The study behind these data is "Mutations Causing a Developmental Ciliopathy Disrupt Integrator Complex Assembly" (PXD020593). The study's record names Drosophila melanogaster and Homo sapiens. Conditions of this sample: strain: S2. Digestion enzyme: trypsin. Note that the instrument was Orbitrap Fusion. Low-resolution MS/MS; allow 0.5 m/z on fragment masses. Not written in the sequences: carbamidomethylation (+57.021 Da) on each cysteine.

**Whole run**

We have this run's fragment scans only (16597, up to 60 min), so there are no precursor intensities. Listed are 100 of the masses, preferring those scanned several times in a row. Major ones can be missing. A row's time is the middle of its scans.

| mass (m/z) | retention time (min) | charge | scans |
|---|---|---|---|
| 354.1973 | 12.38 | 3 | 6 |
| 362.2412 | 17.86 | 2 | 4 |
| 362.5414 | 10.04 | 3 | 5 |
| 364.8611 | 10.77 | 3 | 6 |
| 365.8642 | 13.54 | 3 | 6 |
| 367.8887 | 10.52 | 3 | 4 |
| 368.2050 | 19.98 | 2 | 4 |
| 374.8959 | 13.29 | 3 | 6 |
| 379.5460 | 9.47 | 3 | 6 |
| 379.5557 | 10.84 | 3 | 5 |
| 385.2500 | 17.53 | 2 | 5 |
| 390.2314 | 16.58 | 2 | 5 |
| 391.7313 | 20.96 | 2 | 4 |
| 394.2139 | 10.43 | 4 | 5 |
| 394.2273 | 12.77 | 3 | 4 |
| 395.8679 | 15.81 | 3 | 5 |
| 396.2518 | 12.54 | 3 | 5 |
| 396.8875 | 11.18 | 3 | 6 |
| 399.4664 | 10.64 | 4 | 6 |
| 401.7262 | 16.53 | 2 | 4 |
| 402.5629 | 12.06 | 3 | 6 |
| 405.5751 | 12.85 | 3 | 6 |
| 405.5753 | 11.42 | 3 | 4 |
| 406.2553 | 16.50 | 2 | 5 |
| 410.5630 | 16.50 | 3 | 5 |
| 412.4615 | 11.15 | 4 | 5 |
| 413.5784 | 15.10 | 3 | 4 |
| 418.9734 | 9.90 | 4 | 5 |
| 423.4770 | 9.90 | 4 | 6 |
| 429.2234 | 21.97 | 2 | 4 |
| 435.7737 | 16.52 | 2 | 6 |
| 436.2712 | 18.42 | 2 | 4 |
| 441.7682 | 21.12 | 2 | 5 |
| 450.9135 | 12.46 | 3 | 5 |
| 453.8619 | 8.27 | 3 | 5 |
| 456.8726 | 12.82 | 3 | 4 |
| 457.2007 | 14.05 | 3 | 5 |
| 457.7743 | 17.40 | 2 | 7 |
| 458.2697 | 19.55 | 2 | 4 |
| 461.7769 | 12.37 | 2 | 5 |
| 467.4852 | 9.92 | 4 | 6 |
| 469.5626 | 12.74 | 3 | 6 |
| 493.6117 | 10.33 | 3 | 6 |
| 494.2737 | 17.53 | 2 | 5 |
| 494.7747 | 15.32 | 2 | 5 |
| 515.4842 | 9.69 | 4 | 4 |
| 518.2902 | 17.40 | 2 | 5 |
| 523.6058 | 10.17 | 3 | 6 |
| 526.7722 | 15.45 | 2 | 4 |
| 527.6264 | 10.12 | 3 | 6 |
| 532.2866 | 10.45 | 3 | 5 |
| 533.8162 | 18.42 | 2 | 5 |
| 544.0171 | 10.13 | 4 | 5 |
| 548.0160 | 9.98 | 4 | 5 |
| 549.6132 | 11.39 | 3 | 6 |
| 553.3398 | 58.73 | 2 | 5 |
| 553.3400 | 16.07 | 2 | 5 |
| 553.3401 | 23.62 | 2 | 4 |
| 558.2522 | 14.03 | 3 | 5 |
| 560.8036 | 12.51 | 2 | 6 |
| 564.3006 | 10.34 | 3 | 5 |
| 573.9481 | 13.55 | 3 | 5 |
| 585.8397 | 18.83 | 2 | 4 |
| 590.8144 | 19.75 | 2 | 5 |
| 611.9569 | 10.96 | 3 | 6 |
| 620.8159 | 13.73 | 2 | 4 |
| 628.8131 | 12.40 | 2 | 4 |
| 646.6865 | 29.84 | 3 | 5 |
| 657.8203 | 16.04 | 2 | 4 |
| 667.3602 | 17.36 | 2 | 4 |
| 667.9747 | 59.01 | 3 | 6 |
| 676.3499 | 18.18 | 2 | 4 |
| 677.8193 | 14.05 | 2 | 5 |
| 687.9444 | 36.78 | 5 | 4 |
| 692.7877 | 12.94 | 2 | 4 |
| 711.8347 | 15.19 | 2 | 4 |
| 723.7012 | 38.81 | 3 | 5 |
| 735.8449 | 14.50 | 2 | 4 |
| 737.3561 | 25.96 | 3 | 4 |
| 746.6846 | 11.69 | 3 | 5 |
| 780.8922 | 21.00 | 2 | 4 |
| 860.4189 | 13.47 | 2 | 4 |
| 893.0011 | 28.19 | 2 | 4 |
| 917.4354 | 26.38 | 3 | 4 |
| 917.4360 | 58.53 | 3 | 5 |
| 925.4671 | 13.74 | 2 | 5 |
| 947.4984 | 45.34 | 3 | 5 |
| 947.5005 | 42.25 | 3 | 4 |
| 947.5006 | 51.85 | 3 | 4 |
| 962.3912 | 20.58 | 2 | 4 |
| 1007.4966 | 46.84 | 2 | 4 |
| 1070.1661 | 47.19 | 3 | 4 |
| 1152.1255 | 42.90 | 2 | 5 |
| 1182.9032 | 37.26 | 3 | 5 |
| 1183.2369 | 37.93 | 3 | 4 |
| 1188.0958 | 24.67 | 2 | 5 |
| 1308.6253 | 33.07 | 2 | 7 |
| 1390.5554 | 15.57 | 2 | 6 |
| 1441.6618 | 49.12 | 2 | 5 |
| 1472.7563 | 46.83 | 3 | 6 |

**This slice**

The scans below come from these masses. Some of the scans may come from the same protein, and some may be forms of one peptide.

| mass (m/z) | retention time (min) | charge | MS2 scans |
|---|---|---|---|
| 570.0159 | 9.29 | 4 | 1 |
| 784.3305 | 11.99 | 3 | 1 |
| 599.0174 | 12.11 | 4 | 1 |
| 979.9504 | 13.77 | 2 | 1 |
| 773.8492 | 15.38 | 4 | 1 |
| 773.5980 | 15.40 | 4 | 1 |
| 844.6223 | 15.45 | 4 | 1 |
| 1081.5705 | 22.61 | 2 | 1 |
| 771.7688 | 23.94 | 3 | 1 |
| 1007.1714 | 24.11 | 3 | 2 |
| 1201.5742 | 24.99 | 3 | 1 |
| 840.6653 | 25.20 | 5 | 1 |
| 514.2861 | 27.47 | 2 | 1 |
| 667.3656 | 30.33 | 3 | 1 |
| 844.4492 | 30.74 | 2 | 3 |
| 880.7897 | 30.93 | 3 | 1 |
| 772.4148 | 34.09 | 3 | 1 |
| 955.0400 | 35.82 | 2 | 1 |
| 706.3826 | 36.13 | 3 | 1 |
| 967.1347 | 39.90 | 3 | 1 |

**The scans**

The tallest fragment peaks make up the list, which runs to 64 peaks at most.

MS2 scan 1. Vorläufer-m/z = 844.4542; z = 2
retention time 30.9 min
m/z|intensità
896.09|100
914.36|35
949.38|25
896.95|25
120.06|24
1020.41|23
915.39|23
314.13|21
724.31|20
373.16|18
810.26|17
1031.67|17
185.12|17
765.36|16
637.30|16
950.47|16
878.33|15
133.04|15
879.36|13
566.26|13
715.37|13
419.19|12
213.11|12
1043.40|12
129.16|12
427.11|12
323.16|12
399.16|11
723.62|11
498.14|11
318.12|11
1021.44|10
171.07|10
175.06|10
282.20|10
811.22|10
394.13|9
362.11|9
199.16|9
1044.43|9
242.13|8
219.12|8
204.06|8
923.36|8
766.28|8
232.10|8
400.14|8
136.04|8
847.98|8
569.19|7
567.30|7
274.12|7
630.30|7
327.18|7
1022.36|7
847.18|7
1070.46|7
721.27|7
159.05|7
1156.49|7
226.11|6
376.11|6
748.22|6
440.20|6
Best match: GALPTDLAALQAFSQGK
Confidence: secure
From: Kismet, isoform E (kis, M9NDB7)
Fragment matches: 204.06 (y2), 419.19 (y4), 566.26 (y5), 637.30 (y6), 765.36 (y7), 878.33 (y8), 949.38 (y9), 1020.41 (y10), 242.13 (b3), 440.20 (b5), 810.26 (b9), 923.36 (b10), 314.13 (y3-H2O), 748.22 (y7-NH3), 721.27 (b8-H2O), 129.16 (b2 or y1-H2O), 120.06 (immonium F), 766.28 (y7 13C), 811.22 (b9 13C), 950.47 (y9 13C), 1021.44 (y10 13C)

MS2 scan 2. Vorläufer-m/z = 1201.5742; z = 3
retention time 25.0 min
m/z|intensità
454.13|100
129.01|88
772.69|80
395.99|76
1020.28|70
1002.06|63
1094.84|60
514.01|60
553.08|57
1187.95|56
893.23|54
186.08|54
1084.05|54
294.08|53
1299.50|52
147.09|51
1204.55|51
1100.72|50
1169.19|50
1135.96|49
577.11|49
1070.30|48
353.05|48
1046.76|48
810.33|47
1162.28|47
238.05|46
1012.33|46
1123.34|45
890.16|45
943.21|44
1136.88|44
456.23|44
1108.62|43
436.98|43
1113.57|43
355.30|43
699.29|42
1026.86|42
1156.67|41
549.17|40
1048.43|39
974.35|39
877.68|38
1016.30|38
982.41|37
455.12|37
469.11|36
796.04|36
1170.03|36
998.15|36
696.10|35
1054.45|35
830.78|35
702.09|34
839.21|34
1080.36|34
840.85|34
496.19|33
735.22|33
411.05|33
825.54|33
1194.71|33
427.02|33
Best match: unknown

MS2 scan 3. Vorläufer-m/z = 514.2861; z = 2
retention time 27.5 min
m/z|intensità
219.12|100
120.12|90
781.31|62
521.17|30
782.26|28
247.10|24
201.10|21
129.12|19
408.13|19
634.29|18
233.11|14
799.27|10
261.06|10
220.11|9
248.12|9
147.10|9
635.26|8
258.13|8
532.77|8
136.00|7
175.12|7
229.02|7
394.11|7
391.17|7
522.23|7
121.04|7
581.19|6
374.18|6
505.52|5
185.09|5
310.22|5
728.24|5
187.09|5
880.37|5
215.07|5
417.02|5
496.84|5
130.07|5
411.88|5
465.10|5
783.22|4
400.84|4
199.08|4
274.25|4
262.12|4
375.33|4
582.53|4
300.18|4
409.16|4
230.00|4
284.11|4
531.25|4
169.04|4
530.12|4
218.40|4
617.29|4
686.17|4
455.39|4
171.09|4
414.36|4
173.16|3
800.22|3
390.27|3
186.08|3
Best match: FVFLLCTK
Confidence: secure
From: Kismet, isoform E (kis, M9NDB7)
Fragment matches: 147.10 (y1), 248.12 (y2), 408.13 (y3), 521.17 (y4), 261.06 (y4^2), 634.29 (y5), 781.31 (y6), 880.37 (y7), 247.10 (b2), 394.11 (b3), 129.12 (y1-H2O), 617.29 (y5-NH3), 229.02 (b2-H2O), 219.12 (a2), 409.16 (y3 13C), 522.23 (y4 13C), 635.26 (y5 13C), 782.26 (y6 13C)

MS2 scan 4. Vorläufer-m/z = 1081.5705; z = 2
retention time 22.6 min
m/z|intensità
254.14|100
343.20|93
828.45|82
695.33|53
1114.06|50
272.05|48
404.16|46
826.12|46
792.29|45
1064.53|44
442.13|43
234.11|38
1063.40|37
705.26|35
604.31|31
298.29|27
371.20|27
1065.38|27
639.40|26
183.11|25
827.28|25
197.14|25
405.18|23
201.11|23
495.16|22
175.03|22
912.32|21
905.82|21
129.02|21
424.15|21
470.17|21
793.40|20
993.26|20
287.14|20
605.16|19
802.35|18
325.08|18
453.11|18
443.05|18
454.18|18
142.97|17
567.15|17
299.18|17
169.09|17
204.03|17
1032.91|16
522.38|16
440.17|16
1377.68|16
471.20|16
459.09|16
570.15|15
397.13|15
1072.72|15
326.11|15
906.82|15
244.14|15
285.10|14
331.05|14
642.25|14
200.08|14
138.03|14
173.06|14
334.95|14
Best match: VTAVAQSQDAQGTISTSLGISK
Confidence: secure
From: DREAM (Strica, Q7KHK9)
Fragment matches: 234.11 (y2), 404.16 (y4), 604.31 (y6), 705.26 (y7), 792.29 (y8), 1063.40 (y11), 1377.68 (y14), 201.11 (b2), 272.05 (b3), 371.20 (b4), 442.13 (b5), 570.15 (b6), 129.02 (y1-H2O), 183.11 (b2-H2O), 254.14 (b3-H2O), 424.15 (b5-H2O), 639.40 (b7-H2O), 173.06 (a2), 244.14 (a3), 343.20 (a4), 1072.72 (prec-H2O^2), 443.05 (b5 13C), 793.40 (y8 13C)

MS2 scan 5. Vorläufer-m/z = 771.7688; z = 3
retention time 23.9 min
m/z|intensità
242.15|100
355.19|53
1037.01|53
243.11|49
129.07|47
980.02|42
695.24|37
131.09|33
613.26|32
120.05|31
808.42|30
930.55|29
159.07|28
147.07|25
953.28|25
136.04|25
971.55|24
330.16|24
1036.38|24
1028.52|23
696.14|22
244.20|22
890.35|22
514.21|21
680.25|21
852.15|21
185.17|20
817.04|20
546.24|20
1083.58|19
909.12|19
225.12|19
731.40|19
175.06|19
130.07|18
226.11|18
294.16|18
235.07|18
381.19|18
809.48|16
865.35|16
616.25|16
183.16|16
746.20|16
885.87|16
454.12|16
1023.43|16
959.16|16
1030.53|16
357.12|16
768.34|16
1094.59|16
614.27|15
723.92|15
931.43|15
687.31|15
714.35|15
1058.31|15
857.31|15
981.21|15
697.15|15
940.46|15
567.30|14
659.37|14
Best match: IQIVNQNKPIAANTISNISFK
Confidence: secure
From: Transcription factor Clamp (Clamp, Q9V9N4)
Fragment matches: 147.07 (y1), 294.16 (y2), 381.19 (y3), 695.24 (y6), 808.42 (y7), 1023.43 (y9), 1094.59 (y10), 930.55 (y17^2), 980.02 (y18^2), 1037.01 (y19^2), 242.15 (b2), 355.19 (b3), 129.07 (y1-H2O), 225.12 (b2-NH3), 120.05 (immonium F)

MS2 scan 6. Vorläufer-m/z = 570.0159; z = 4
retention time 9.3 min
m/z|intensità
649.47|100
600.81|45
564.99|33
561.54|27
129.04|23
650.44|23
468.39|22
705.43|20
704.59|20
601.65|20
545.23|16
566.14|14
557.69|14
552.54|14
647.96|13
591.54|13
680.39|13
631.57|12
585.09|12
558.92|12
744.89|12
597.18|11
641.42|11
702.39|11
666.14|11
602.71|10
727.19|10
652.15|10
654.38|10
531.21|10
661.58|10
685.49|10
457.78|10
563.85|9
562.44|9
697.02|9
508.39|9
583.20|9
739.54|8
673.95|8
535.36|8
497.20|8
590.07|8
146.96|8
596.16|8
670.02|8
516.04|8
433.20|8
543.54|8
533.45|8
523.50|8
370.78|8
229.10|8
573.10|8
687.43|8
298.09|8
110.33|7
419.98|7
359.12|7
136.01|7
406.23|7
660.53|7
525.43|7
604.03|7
Best match: GGNSSASSGM(+15.99)QPPPAHQHASLSR
Confidence: secure
From: Kismet, isoform E (kis, M9NDB7)
Fragment matches: 533.45 (y5), 552.54 (y10^2), 600.81 (y11^2), 649.47 (y12^2), 229.10 (b3), 705.43 (b9), 687.43 (b9-H2O), 110.33 (immonium H)

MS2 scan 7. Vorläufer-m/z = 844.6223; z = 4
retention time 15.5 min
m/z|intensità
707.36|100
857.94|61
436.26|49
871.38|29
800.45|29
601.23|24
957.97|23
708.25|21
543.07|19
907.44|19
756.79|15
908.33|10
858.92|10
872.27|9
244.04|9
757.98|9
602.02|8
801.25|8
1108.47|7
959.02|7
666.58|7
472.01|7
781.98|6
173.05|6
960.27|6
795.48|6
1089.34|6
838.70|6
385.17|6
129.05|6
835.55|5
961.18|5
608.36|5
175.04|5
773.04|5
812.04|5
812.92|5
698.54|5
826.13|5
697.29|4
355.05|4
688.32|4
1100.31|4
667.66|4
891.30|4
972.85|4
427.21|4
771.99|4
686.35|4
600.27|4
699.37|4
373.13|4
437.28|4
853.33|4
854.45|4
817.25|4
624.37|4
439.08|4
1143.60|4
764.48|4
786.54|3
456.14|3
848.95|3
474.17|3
Best match: GSNEDEKEAEAGDETVDSVPDSAGDPASTPSRR
Confidence: probable
From: Kismet, isoform E (kis, M9NDB7)
Fragment matches: 175.04 (y1), 871.38 (y8), 436.26 (y8^2), 601.23 (y12^2), 707.36 (y14^2), 756.79 (y15^2), 800.45 (y16^2), 857.94 (y17^2), 907.44 (y18^2), 957.97 (y19^2), 1108.47 (y22^2), 1089.34 (b10), 686.35 (y6-NH3), 872.27 (y8 13C)

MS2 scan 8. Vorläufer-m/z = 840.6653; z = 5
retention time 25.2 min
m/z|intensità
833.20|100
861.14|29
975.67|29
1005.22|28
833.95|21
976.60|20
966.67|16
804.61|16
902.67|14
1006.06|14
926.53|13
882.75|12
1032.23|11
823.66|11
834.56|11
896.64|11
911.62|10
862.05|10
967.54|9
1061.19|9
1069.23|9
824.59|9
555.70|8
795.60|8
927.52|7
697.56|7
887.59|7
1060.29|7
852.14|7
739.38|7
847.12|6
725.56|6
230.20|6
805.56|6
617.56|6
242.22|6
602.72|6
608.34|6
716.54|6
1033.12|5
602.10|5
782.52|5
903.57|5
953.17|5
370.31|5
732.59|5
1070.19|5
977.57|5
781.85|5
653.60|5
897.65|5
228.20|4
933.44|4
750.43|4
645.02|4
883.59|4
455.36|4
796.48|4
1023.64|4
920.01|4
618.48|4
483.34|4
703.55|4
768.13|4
Best match: no reliable match

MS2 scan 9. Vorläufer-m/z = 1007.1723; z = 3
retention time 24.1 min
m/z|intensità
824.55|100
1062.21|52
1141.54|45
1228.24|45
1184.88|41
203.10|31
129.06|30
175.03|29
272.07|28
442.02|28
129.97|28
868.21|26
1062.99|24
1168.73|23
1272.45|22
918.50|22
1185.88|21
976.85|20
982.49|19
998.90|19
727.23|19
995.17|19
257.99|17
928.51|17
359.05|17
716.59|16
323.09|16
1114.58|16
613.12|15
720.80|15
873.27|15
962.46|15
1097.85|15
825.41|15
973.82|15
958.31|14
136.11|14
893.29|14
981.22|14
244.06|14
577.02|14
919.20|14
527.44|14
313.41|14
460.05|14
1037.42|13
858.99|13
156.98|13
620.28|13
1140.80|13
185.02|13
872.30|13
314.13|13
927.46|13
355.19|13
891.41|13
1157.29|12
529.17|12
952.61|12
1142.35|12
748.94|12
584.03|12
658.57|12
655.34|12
Best match: TTSSTSSSSASSITSPPKPSSSVSSISSIFK
Confidence: probable
From: DREAM (Strica, Q7KHK9)
Fragment matches: 1141.54 (y11), 824.55 (y16^2), 918.50 (y18^2), 1062.21 (y21^2), 1097.85 (y22^2), 1184.88 (y24^2), 1228.24 (y25^2), 203.10 (b2), 129.06 (y1-H2O), 1037.42 (y10-NH3), 185.02 (b2-H2O), 272.07 (b3-H2O), 359.05 (b4-H2O), 175.03 (a2), 868.21 (y17^2 or y8), 1142.35 (y11 13C)

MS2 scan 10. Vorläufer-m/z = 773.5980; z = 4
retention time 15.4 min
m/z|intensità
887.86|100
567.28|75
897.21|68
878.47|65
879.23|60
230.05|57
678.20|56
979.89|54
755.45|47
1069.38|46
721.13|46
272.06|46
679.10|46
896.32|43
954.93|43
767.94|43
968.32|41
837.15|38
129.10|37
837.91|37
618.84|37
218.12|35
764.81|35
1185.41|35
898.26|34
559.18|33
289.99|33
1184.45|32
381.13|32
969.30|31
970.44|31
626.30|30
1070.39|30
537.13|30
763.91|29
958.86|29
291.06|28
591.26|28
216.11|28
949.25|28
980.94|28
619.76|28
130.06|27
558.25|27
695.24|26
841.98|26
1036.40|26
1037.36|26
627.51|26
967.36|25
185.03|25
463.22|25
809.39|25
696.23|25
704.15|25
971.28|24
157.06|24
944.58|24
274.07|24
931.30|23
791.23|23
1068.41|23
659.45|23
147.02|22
Best match: SQSSSDHEHIEYSGETPSPSASLSQSQTK
Confidence: probable
From: FI19405p1 (GATAd, Q9VKZ0)
Fragment matches: 147.02 (y1), 463.22 (y4), 591.26 (y5), 678.20 (y6), 791.23 (y7), 878.47 (y8), 1036.40 (y10), 659.45 (y13^2), 216.11 (b2), 837.15 (b15^2), 887.86 (b16^2), 979.89 (b18^2), 767.94 (b22^3), 129.10 (y1-H2O), 763.91 (b14-H2O^2), 967.36 (a9)

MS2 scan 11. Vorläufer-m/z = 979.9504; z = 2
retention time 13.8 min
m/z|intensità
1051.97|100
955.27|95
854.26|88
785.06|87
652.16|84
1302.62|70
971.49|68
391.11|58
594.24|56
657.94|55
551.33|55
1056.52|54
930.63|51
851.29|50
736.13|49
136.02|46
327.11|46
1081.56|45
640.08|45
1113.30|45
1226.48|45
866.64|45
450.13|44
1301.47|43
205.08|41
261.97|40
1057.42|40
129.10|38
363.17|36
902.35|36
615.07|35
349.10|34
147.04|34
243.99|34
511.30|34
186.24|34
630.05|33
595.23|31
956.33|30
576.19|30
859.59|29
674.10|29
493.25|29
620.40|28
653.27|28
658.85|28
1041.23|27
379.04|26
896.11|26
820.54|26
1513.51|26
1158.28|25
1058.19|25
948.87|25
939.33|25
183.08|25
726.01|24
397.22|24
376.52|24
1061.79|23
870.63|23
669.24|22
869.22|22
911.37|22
Best match: M(+15.99)GGEGPIGSTTTTTTTTSSR
Confidence: secure
From: DREAM (Strica, Q7KHK9)
Fragment matches: 349.10 (y3), 450.13 (y4), 551.33 (y5), 652.16 (y6), 854.26 (y8), 955.27 (y9), 1056.52 (y10), 1301.47 (y13), 785.06 (y16^2), 205.08 (b2), 391.11 (b4), 657.94 (b7), 243.99 (b3-H2O), 640.08 (b7-H2O), 261.97 (y2 or b3), 653.27 (y6 13C), 658.85 (b7 13C), 956.33 (y9 13C), 1057.42 (y10 13C)

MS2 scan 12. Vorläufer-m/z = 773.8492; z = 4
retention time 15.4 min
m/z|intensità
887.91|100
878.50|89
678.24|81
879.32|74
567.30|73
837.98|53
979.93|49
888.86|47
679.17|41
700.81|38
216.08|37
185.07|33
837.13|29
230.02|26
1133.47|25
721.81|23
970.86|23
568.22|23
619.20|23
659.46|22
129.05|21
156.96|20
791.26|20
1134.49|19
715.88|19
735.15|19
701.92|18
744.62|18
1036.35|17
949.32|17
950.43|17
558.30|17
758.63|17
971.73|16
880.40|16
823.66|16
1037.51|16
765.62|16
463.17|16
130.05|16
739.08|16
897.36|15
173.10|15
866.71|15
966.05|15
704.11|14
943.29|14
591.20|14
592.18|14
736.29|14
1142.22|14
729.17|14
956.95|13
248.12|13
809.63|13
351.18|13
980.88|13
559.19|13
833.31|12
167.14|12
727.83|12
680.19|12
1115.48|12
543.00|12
Best match: SQSSSDHEHIEYSGETPSPSASLSQSQTK isolated at M+1
Confidence: secure
From: FI19405p1 (GATAd, Q9VKZ0)
Fragment matches: 248.12 (y2), 463.17 (y4), 591.20 (y5), 678.24 (y6), 791.26 (y7), 878.50 (y8), 949.32 (y9), 1036.35 (y10), 1133.47 (y11), 567.30 (y11^2), 659.46 (y13^2), 216.08 (b2), 729.17 (b7), 700.81 (b12^2), 887.91 (b16^2), 979.93 (b18^2), 129.05 (y1-H2O), 230.02 (y2-H2O), 1115.48 (y11-H2O), 970.86 (b18-H2O^2), 679.17 (y6 13C), 1134.49 (y11 13C)

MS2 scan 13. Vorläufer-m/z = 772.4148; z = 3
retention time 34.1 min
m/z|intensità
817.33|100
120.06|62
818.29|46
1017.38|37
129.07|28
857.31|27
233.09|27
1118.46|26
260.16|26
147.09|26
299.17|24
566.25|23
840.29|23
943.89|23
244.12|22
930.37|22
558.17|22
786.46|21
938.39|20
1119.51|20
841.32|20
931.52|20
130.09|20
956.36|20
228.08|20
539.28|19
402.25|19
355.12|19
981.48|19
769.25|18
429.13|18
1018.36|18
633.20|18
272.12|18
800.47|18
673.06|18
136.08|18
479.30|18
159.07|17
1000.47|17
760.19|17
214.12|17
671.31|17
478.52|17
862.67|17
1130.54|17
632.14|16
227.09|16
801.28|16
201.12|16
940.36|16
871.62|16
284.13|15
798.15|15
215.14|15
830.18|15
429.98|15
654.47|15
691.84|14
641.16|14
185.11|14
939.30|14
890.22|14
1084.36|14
Best match: LANMNEIAVQLTSLGQTEAALK
Confidence: secure
From: Spectrin alpha chain (alpha-Spec, P13395)
Fragment matches: 147.09 (y1), 260.16 (y2), 402.25 (y4), 632.14 (y6), 760.19 (y7), 817.33 (y8), 930.37 (y9), 1017.38 (y10), 1118.46 (y11), 943.89 (y18^2), 185.11 (b2), 299.17 (b3), 673.06 (b6), 786.46 (b7), 857.31 (b8), 956.36 (b9), 1084.36 (b10), 840.29 (b8-NH3), 938.39 (b9-H2O), 769.25 (b7-NH3 or b15-H2O^2), 818.29 (y8 13C), 939.30 (b9-H2O 13C), 1018.36 (y10 13C), 1119.51 (y11 13C)

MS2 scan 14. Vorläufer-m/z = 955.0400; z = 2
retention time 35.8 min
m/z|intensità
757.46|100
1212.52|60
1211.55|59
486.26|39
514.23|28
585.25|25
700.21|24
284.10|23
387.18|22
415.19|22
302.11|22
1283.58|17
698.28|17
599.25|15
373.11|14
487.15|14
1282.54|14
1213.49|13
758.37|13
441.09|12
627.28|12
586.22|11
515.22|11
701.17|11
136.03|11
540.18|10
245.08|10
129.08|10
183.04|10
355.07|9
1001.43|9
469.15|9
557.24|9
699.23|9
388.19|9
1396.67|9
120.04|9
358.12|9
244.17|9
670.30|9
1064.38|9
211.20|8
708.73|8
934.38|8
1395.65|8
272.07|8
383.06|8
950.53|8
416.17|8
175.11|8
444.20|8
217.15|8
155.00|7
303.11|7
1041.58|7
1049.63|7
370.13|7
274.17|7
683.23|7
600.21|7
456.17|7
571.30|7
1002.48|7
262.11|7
Best match: GPFLVIAPLSTIPNWQR
Confidence: secure
From: Kismet, isoform E (kis, M9NDB7)
Fragment matches: 175.11 (y1), 303.11 (y2), 700.21 (y5), 1001.43 (y8), 1211.55 (y10), 1282.54 (y11), 1395.65 (y12), 155.00 (b2), 302.11 (b3), 415.19 (b4), 514.23 (b5), 627.28 (b6), 585.25 (y4-H2O), 683.23 (y5-NH3), 284.10 (b3-H2O), 274.17 (a3), 387.18 (a4), 486.26 (a5), 599.25 (a6), 670.30 (a7), 698.28 (b7 or y12^2), 120.04 (immonium F), 416.17 (b4 13C), 515.22 (b5 13C), 701.17 (y5 13C), 1002.48 (y8 13C), 1396.67 (y12 13C)

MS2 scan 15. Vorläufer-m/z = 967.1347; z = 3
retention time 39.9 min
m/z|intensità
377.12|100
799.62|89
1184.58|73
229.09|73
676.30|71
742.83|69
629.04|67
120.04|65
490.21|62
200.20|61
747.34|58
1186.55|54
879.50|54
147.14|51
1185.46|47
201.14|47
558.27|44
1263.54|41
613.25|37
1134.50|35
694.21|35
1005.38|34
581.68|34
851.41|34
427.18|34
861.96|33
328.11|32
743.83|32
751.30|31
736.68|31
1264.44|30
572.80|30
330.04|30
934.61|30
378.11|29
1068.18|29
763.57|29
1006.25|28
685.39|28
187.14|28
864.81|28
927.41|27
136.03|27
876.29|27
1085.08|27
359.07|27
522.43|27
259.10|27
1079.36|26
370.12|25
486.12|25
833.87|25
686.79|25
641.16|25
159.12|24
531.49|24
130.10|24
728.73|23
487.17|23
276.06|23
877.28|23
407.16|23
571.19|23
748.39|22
Best match: LDESLTYQQFLAQVEEEEAWITEK
Confidence: secure
From: Spectrin alpha chain (alpha-Spec, P13395)
Fragment matches: 147.14 (y1), 276.06 (y2), 377.12 (y3), 490.21 (y4), 676.30 (y5), 747.34 (y6), 876.29 (y7), 1005.38 (y8), 1134.50 (y9), 1263.54 (y10), 229.09 (b2), 558.27 (b5), 259.10 (y2-NH3), 359.07 (y3-H2O), 427.18 (b4-H2O), 1068.18 (b18-H2O^2), 330.04 (a3), 120.04 (immonium F), 136.03 (immonium Y), 159.12 (immonium W), 378.11 (y3 13C), 748.39 (y6 13C), 1264.44 (y10 13C)

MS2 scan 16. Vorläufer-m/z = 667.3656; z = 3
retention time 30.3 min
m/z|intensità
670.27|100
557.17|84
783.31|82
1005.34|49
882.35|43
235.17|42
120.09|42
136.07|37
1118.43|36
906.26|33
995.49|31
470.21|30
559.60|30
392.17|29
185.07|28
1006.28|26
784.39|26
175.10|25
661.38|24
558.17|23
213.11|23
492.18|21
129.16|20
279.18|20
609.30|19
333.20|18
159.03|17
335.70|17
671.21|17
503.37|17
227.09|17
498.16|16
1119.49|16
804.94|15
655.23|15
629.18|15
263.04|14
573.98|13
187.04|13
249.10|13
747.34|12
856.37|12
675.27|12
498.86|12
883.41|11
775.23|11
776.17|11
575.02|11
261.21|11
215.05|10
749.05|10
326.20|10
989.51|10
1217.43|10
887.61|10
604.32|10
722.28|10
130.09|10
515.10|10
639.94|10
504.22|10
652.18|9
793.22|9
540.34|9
Best match: DFEDKSALVLVILSHGTR
Confidence: secure
From: DREAM (Strica, Q7KHK9)
Fragment matches: 175.10 (y1), 333.20 (y3), 470.21 (y4), 557.17 (y5), 279.18 (y5^2), 670.27 (y6), 335.70 (y6^2), 783.31 (y7), 882.35 (y8), 995.49 (y9), 498.16 (y9^2), 604.32 (y11^2), 639.94 (y12^2), 747.34 (y14^2), 804.94 (y15^2), 629.18 (y17^3), 263.04 (b2), 793.22 (b7), 906.26 (b8), 1005.34 (b9), 503.37 (b9^2), 1118.43 (b10), 559.60 (b10^2), 1217.43 (b11), 775.23 (b7-H2O), 776.17 (b7-NH3), 392.17 (y7^2 or b3), 609.30 (b11^2 or b17^3), 722.28 (b6 or b13^2), 661.38 (prec-H2O^3), 120.09 (immonium F), 558.17 (y5 13C), 671.21 (y6 13C), 784.39 (y7 13C), 883.41 (y8 13C), 1006.28 (b9 13C), 1119.49 (b10 13C)

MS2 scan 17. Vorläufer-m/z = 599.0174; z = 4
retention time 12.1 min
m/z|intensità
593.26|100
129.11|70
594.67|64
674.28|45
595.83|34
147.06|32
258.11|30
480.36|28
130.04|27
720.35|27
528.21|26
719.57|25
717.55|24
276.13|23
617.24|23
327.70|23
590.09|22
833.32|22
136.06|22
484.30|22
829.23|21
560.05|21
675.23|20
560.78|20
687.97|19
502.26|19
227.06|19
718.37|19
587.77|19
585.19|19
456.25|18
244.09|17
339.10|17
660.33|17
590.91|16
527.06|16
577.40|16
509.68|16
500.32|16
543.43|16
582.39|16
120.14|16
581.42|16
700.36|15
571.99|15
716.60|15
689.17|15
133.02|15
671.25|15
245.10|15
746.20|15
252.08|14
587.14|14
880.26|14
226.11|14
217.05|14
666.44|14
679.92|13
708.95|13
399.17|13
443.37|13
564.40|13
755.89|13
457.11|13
Best match: QDEEKSELDEATTDKPEGDEK
Confidence: secure
From: Kismet, isoform E (kis, M9NDB7)
Fragment matches: 147.06 (y1), 276.13 (y2), 577.40 (y5), 674.28 (y6), 660.33 (y12^2), 244.09 (b2), 502.26 (b4), 480.36 (b8^2), 129.11 (y1-H2O), 258.11 (y2-H2O), 226.11 (b2-H2O), 227.06 (b2-NH3), 593.26 (b10-H2O^2), 594.67 (prec-H2O^4), 675.23 (y6 13C)

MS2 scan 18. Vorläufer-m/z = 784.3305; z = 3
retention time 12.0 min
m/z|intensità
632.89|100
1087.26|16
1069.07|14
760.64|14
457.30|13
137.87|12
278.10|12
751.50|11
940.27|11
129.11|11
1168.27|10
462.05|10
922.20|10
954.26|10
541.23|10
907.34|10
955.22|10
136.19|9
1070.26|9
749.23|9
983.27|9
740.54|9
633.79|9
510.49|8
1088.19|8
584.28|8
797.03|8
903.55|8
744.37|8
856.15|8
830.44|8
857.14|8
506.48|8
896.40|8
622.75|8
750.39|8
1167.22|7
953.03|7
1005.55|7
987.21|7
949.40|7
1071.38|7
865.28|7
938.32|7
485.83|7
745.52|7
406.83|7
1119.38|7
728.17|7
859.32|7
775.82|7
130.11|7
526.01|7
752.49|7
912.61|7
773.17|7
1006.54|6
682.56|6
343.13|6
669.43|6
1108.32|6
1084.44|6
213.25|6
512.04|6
Best match: STHCNQETEPPSSSSSEVEMK
Confidence: secure
From: Zinc finger protein 2 (zfh2, P28167)
Fragment matches: 278.10 (y2), 896.40 (y8), 983.27 (y9), 632.89 (y12^2), 1087.26 (b9), 129.11 (y1-H2O), 940.27 (b8-H2O), 1088.19 (b9 13C)

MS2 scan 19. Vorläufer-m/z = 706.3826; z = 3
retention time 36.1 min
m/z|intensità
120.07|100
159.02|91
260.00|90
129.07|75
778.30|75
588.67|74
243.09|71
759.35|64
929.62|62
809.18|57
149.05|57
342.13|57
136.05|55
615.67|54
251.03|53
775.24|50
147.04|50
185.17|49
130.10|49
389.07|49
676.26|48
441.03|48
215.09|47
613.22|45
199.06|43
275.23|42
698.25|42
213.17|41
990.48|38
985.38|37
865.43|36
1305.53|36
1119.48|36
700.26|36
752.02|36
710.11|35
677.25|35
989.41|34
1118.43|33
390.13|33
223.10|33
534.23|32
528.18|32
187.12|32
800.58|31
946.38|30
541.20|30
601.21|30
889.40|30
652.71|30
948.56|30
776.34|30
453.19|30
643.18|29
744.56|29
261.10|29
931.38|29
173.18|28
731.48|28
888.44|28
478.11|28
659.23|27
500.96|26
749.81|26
Best match: MQEIVVLWETLVQASDKK
Confidence: secure
From: Spectrin alpha chain (alpha-Spec, P13395)
Fragment matches: 147.04 (y1), 275.23 (y2), 390.13 (y3), 676.26 (y6), 775.24 (y7), 888.44 (y8), 989.41 (y9), 1118.43 (y10), 652.71 (y11^2), 759.35 (y13^2), 865.43 (y15^2), 929.62 (y16^2), 260.00 (b2), 389.07 (b3), 601.21 (b5), 700.26 (b6), 615.67 (b10^2), 659.23 (y6-NH3), 749.81 (y13-H2O^2), 159.02 (immonium W), 776.34 (y7 13C)

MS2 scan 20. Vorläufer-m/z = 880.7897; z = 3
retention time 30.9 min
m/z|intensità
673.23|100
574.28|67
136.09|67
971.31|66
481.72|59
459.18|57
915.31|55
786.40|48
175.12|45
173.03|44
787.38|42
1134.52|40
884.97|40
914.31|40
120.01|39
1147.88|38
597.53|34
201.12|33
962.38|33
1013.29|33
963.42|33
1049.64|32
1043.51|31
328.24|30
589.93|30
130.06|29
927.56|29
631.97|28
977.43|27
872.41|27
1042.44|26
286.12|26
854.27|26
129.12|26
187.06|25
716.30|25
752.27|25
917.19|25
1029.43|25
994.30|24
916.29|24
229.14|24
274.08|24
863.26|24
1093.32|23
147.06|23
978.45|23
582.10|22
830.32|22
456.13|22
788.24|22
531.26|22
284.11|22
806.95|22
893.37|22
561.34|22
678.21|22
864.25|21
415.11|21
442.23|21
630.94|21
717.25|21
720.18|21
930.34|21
Best match: KHEALVSDLEAFGNTIQALQEQAK
Confidence: probable
From: Spectrin alpha chain (alpha-Spec, P13395)
Fragment matches: 147.06 (y1), 716.30 (y6), 915.31 (y8), 678.21 (b6), 597.53 (b11^2), 806.95 (b15^2), 927.56 (b17^2), 1147.88 (b21^2), 129.12 (y1-H2O), 130.06 (y1-NH3), 328.24 (y3-H2O), 561.34 (b5-H2O), 120.01 (immonium F), 916.29 (y8 13C)

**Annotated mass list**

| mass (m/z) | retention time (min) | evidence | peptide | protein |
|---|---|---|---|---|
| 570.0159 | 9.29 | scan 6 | GGNSSASSGM(+15.99)QPPPAHQHASLSR | kis |
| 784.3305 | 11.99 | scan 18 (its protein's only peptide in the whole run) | STHCNQETEPPSSSSSEVEMK | zfh2 (rests on one peptide) |
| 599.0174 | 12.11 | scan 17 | QDEEKSELDEATTDKPEGDEK | kis |
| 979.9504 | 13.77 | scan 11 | M(+15.99)GGEGPIGSTTTTTTTTSSR | Strica |
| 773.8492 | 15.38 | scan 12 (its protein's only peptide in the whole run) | SQSSSDHEHIEYSGETPSPSASLSQSQTK isolated at M+1 | GATAd (rests on one peptide) |
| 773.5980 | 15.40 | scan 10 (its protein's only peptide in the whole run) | SQSSSDHEHIEYSGETPSPSASLSQSQTK | GATAd (rests on one peptide) |
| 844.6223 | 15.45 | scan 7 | GSNEDEKEAEAGDETVDSVPDSAGDPASTPSRR | kis |
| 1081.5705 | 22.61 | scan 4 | VTAVAQSQDAQGTISTSLGISK | Strica |
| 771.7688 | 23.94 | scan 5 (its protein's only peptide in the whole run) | IQIVNQNKPIAANTISNISFK | Clamp (rests on one peptide) |
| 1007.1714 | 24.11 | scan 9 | TTSSTSSSSASSITSPPKPSSSVSSISSIFK | Strica |
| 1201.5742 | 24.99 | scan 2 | not assigned | - |
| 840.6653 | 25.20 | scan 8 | not assigned | - |
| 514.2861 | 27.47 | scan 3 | FVFLLCTK | kis |
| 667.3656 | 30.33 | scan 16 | DFEDKSALVLVILSHGTR | Strica |
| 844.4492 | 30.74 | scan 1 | GALPTDLAALQAFSQGK | kis |
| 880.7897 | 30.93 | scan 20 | KHEALVSDLEAFGNTIQALQEQAK | alpha-Spec |
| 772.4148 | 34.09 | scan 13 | LANMNEIAVQLTSLGQTEAALK | alpha-Spec |
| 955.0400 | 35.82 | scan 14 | GPFLVIAPLSTIPNWQR | kis |
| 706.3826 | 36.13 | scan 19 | MQEIVVLWETLVQASDKK | alpha-Spec |
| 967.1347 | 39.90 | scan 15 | LDESLTYQQFLAQVEEEEAWITEK | alpha-Spec |

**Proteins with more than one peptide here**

- Scans 1, 3, 6, 7, 14 and 17: 6 peptides of Kismet, isoform E (kis, M9NDB7). These scans cover residues 1416-1448, 1674-1694, 2078-2094, 2420-2427, 3923-3945 and 4816-4832 of its 5252 residues.
- Scans 4, 9, 11 and 16: 4 peptides of DREAM (Strica, Q7KHK9). These scans cover residues 95-114, 219-249, 281-302 and 373-390 of its 527 residues.
- Scans 13, 15, 19 and 20: 4 peptides of Spectrin alpha chain (alpha-Spec, P13395). These scans cover residues 656-673, 934-957, 1130-1151 and 1814-1837 of its 2415 residues.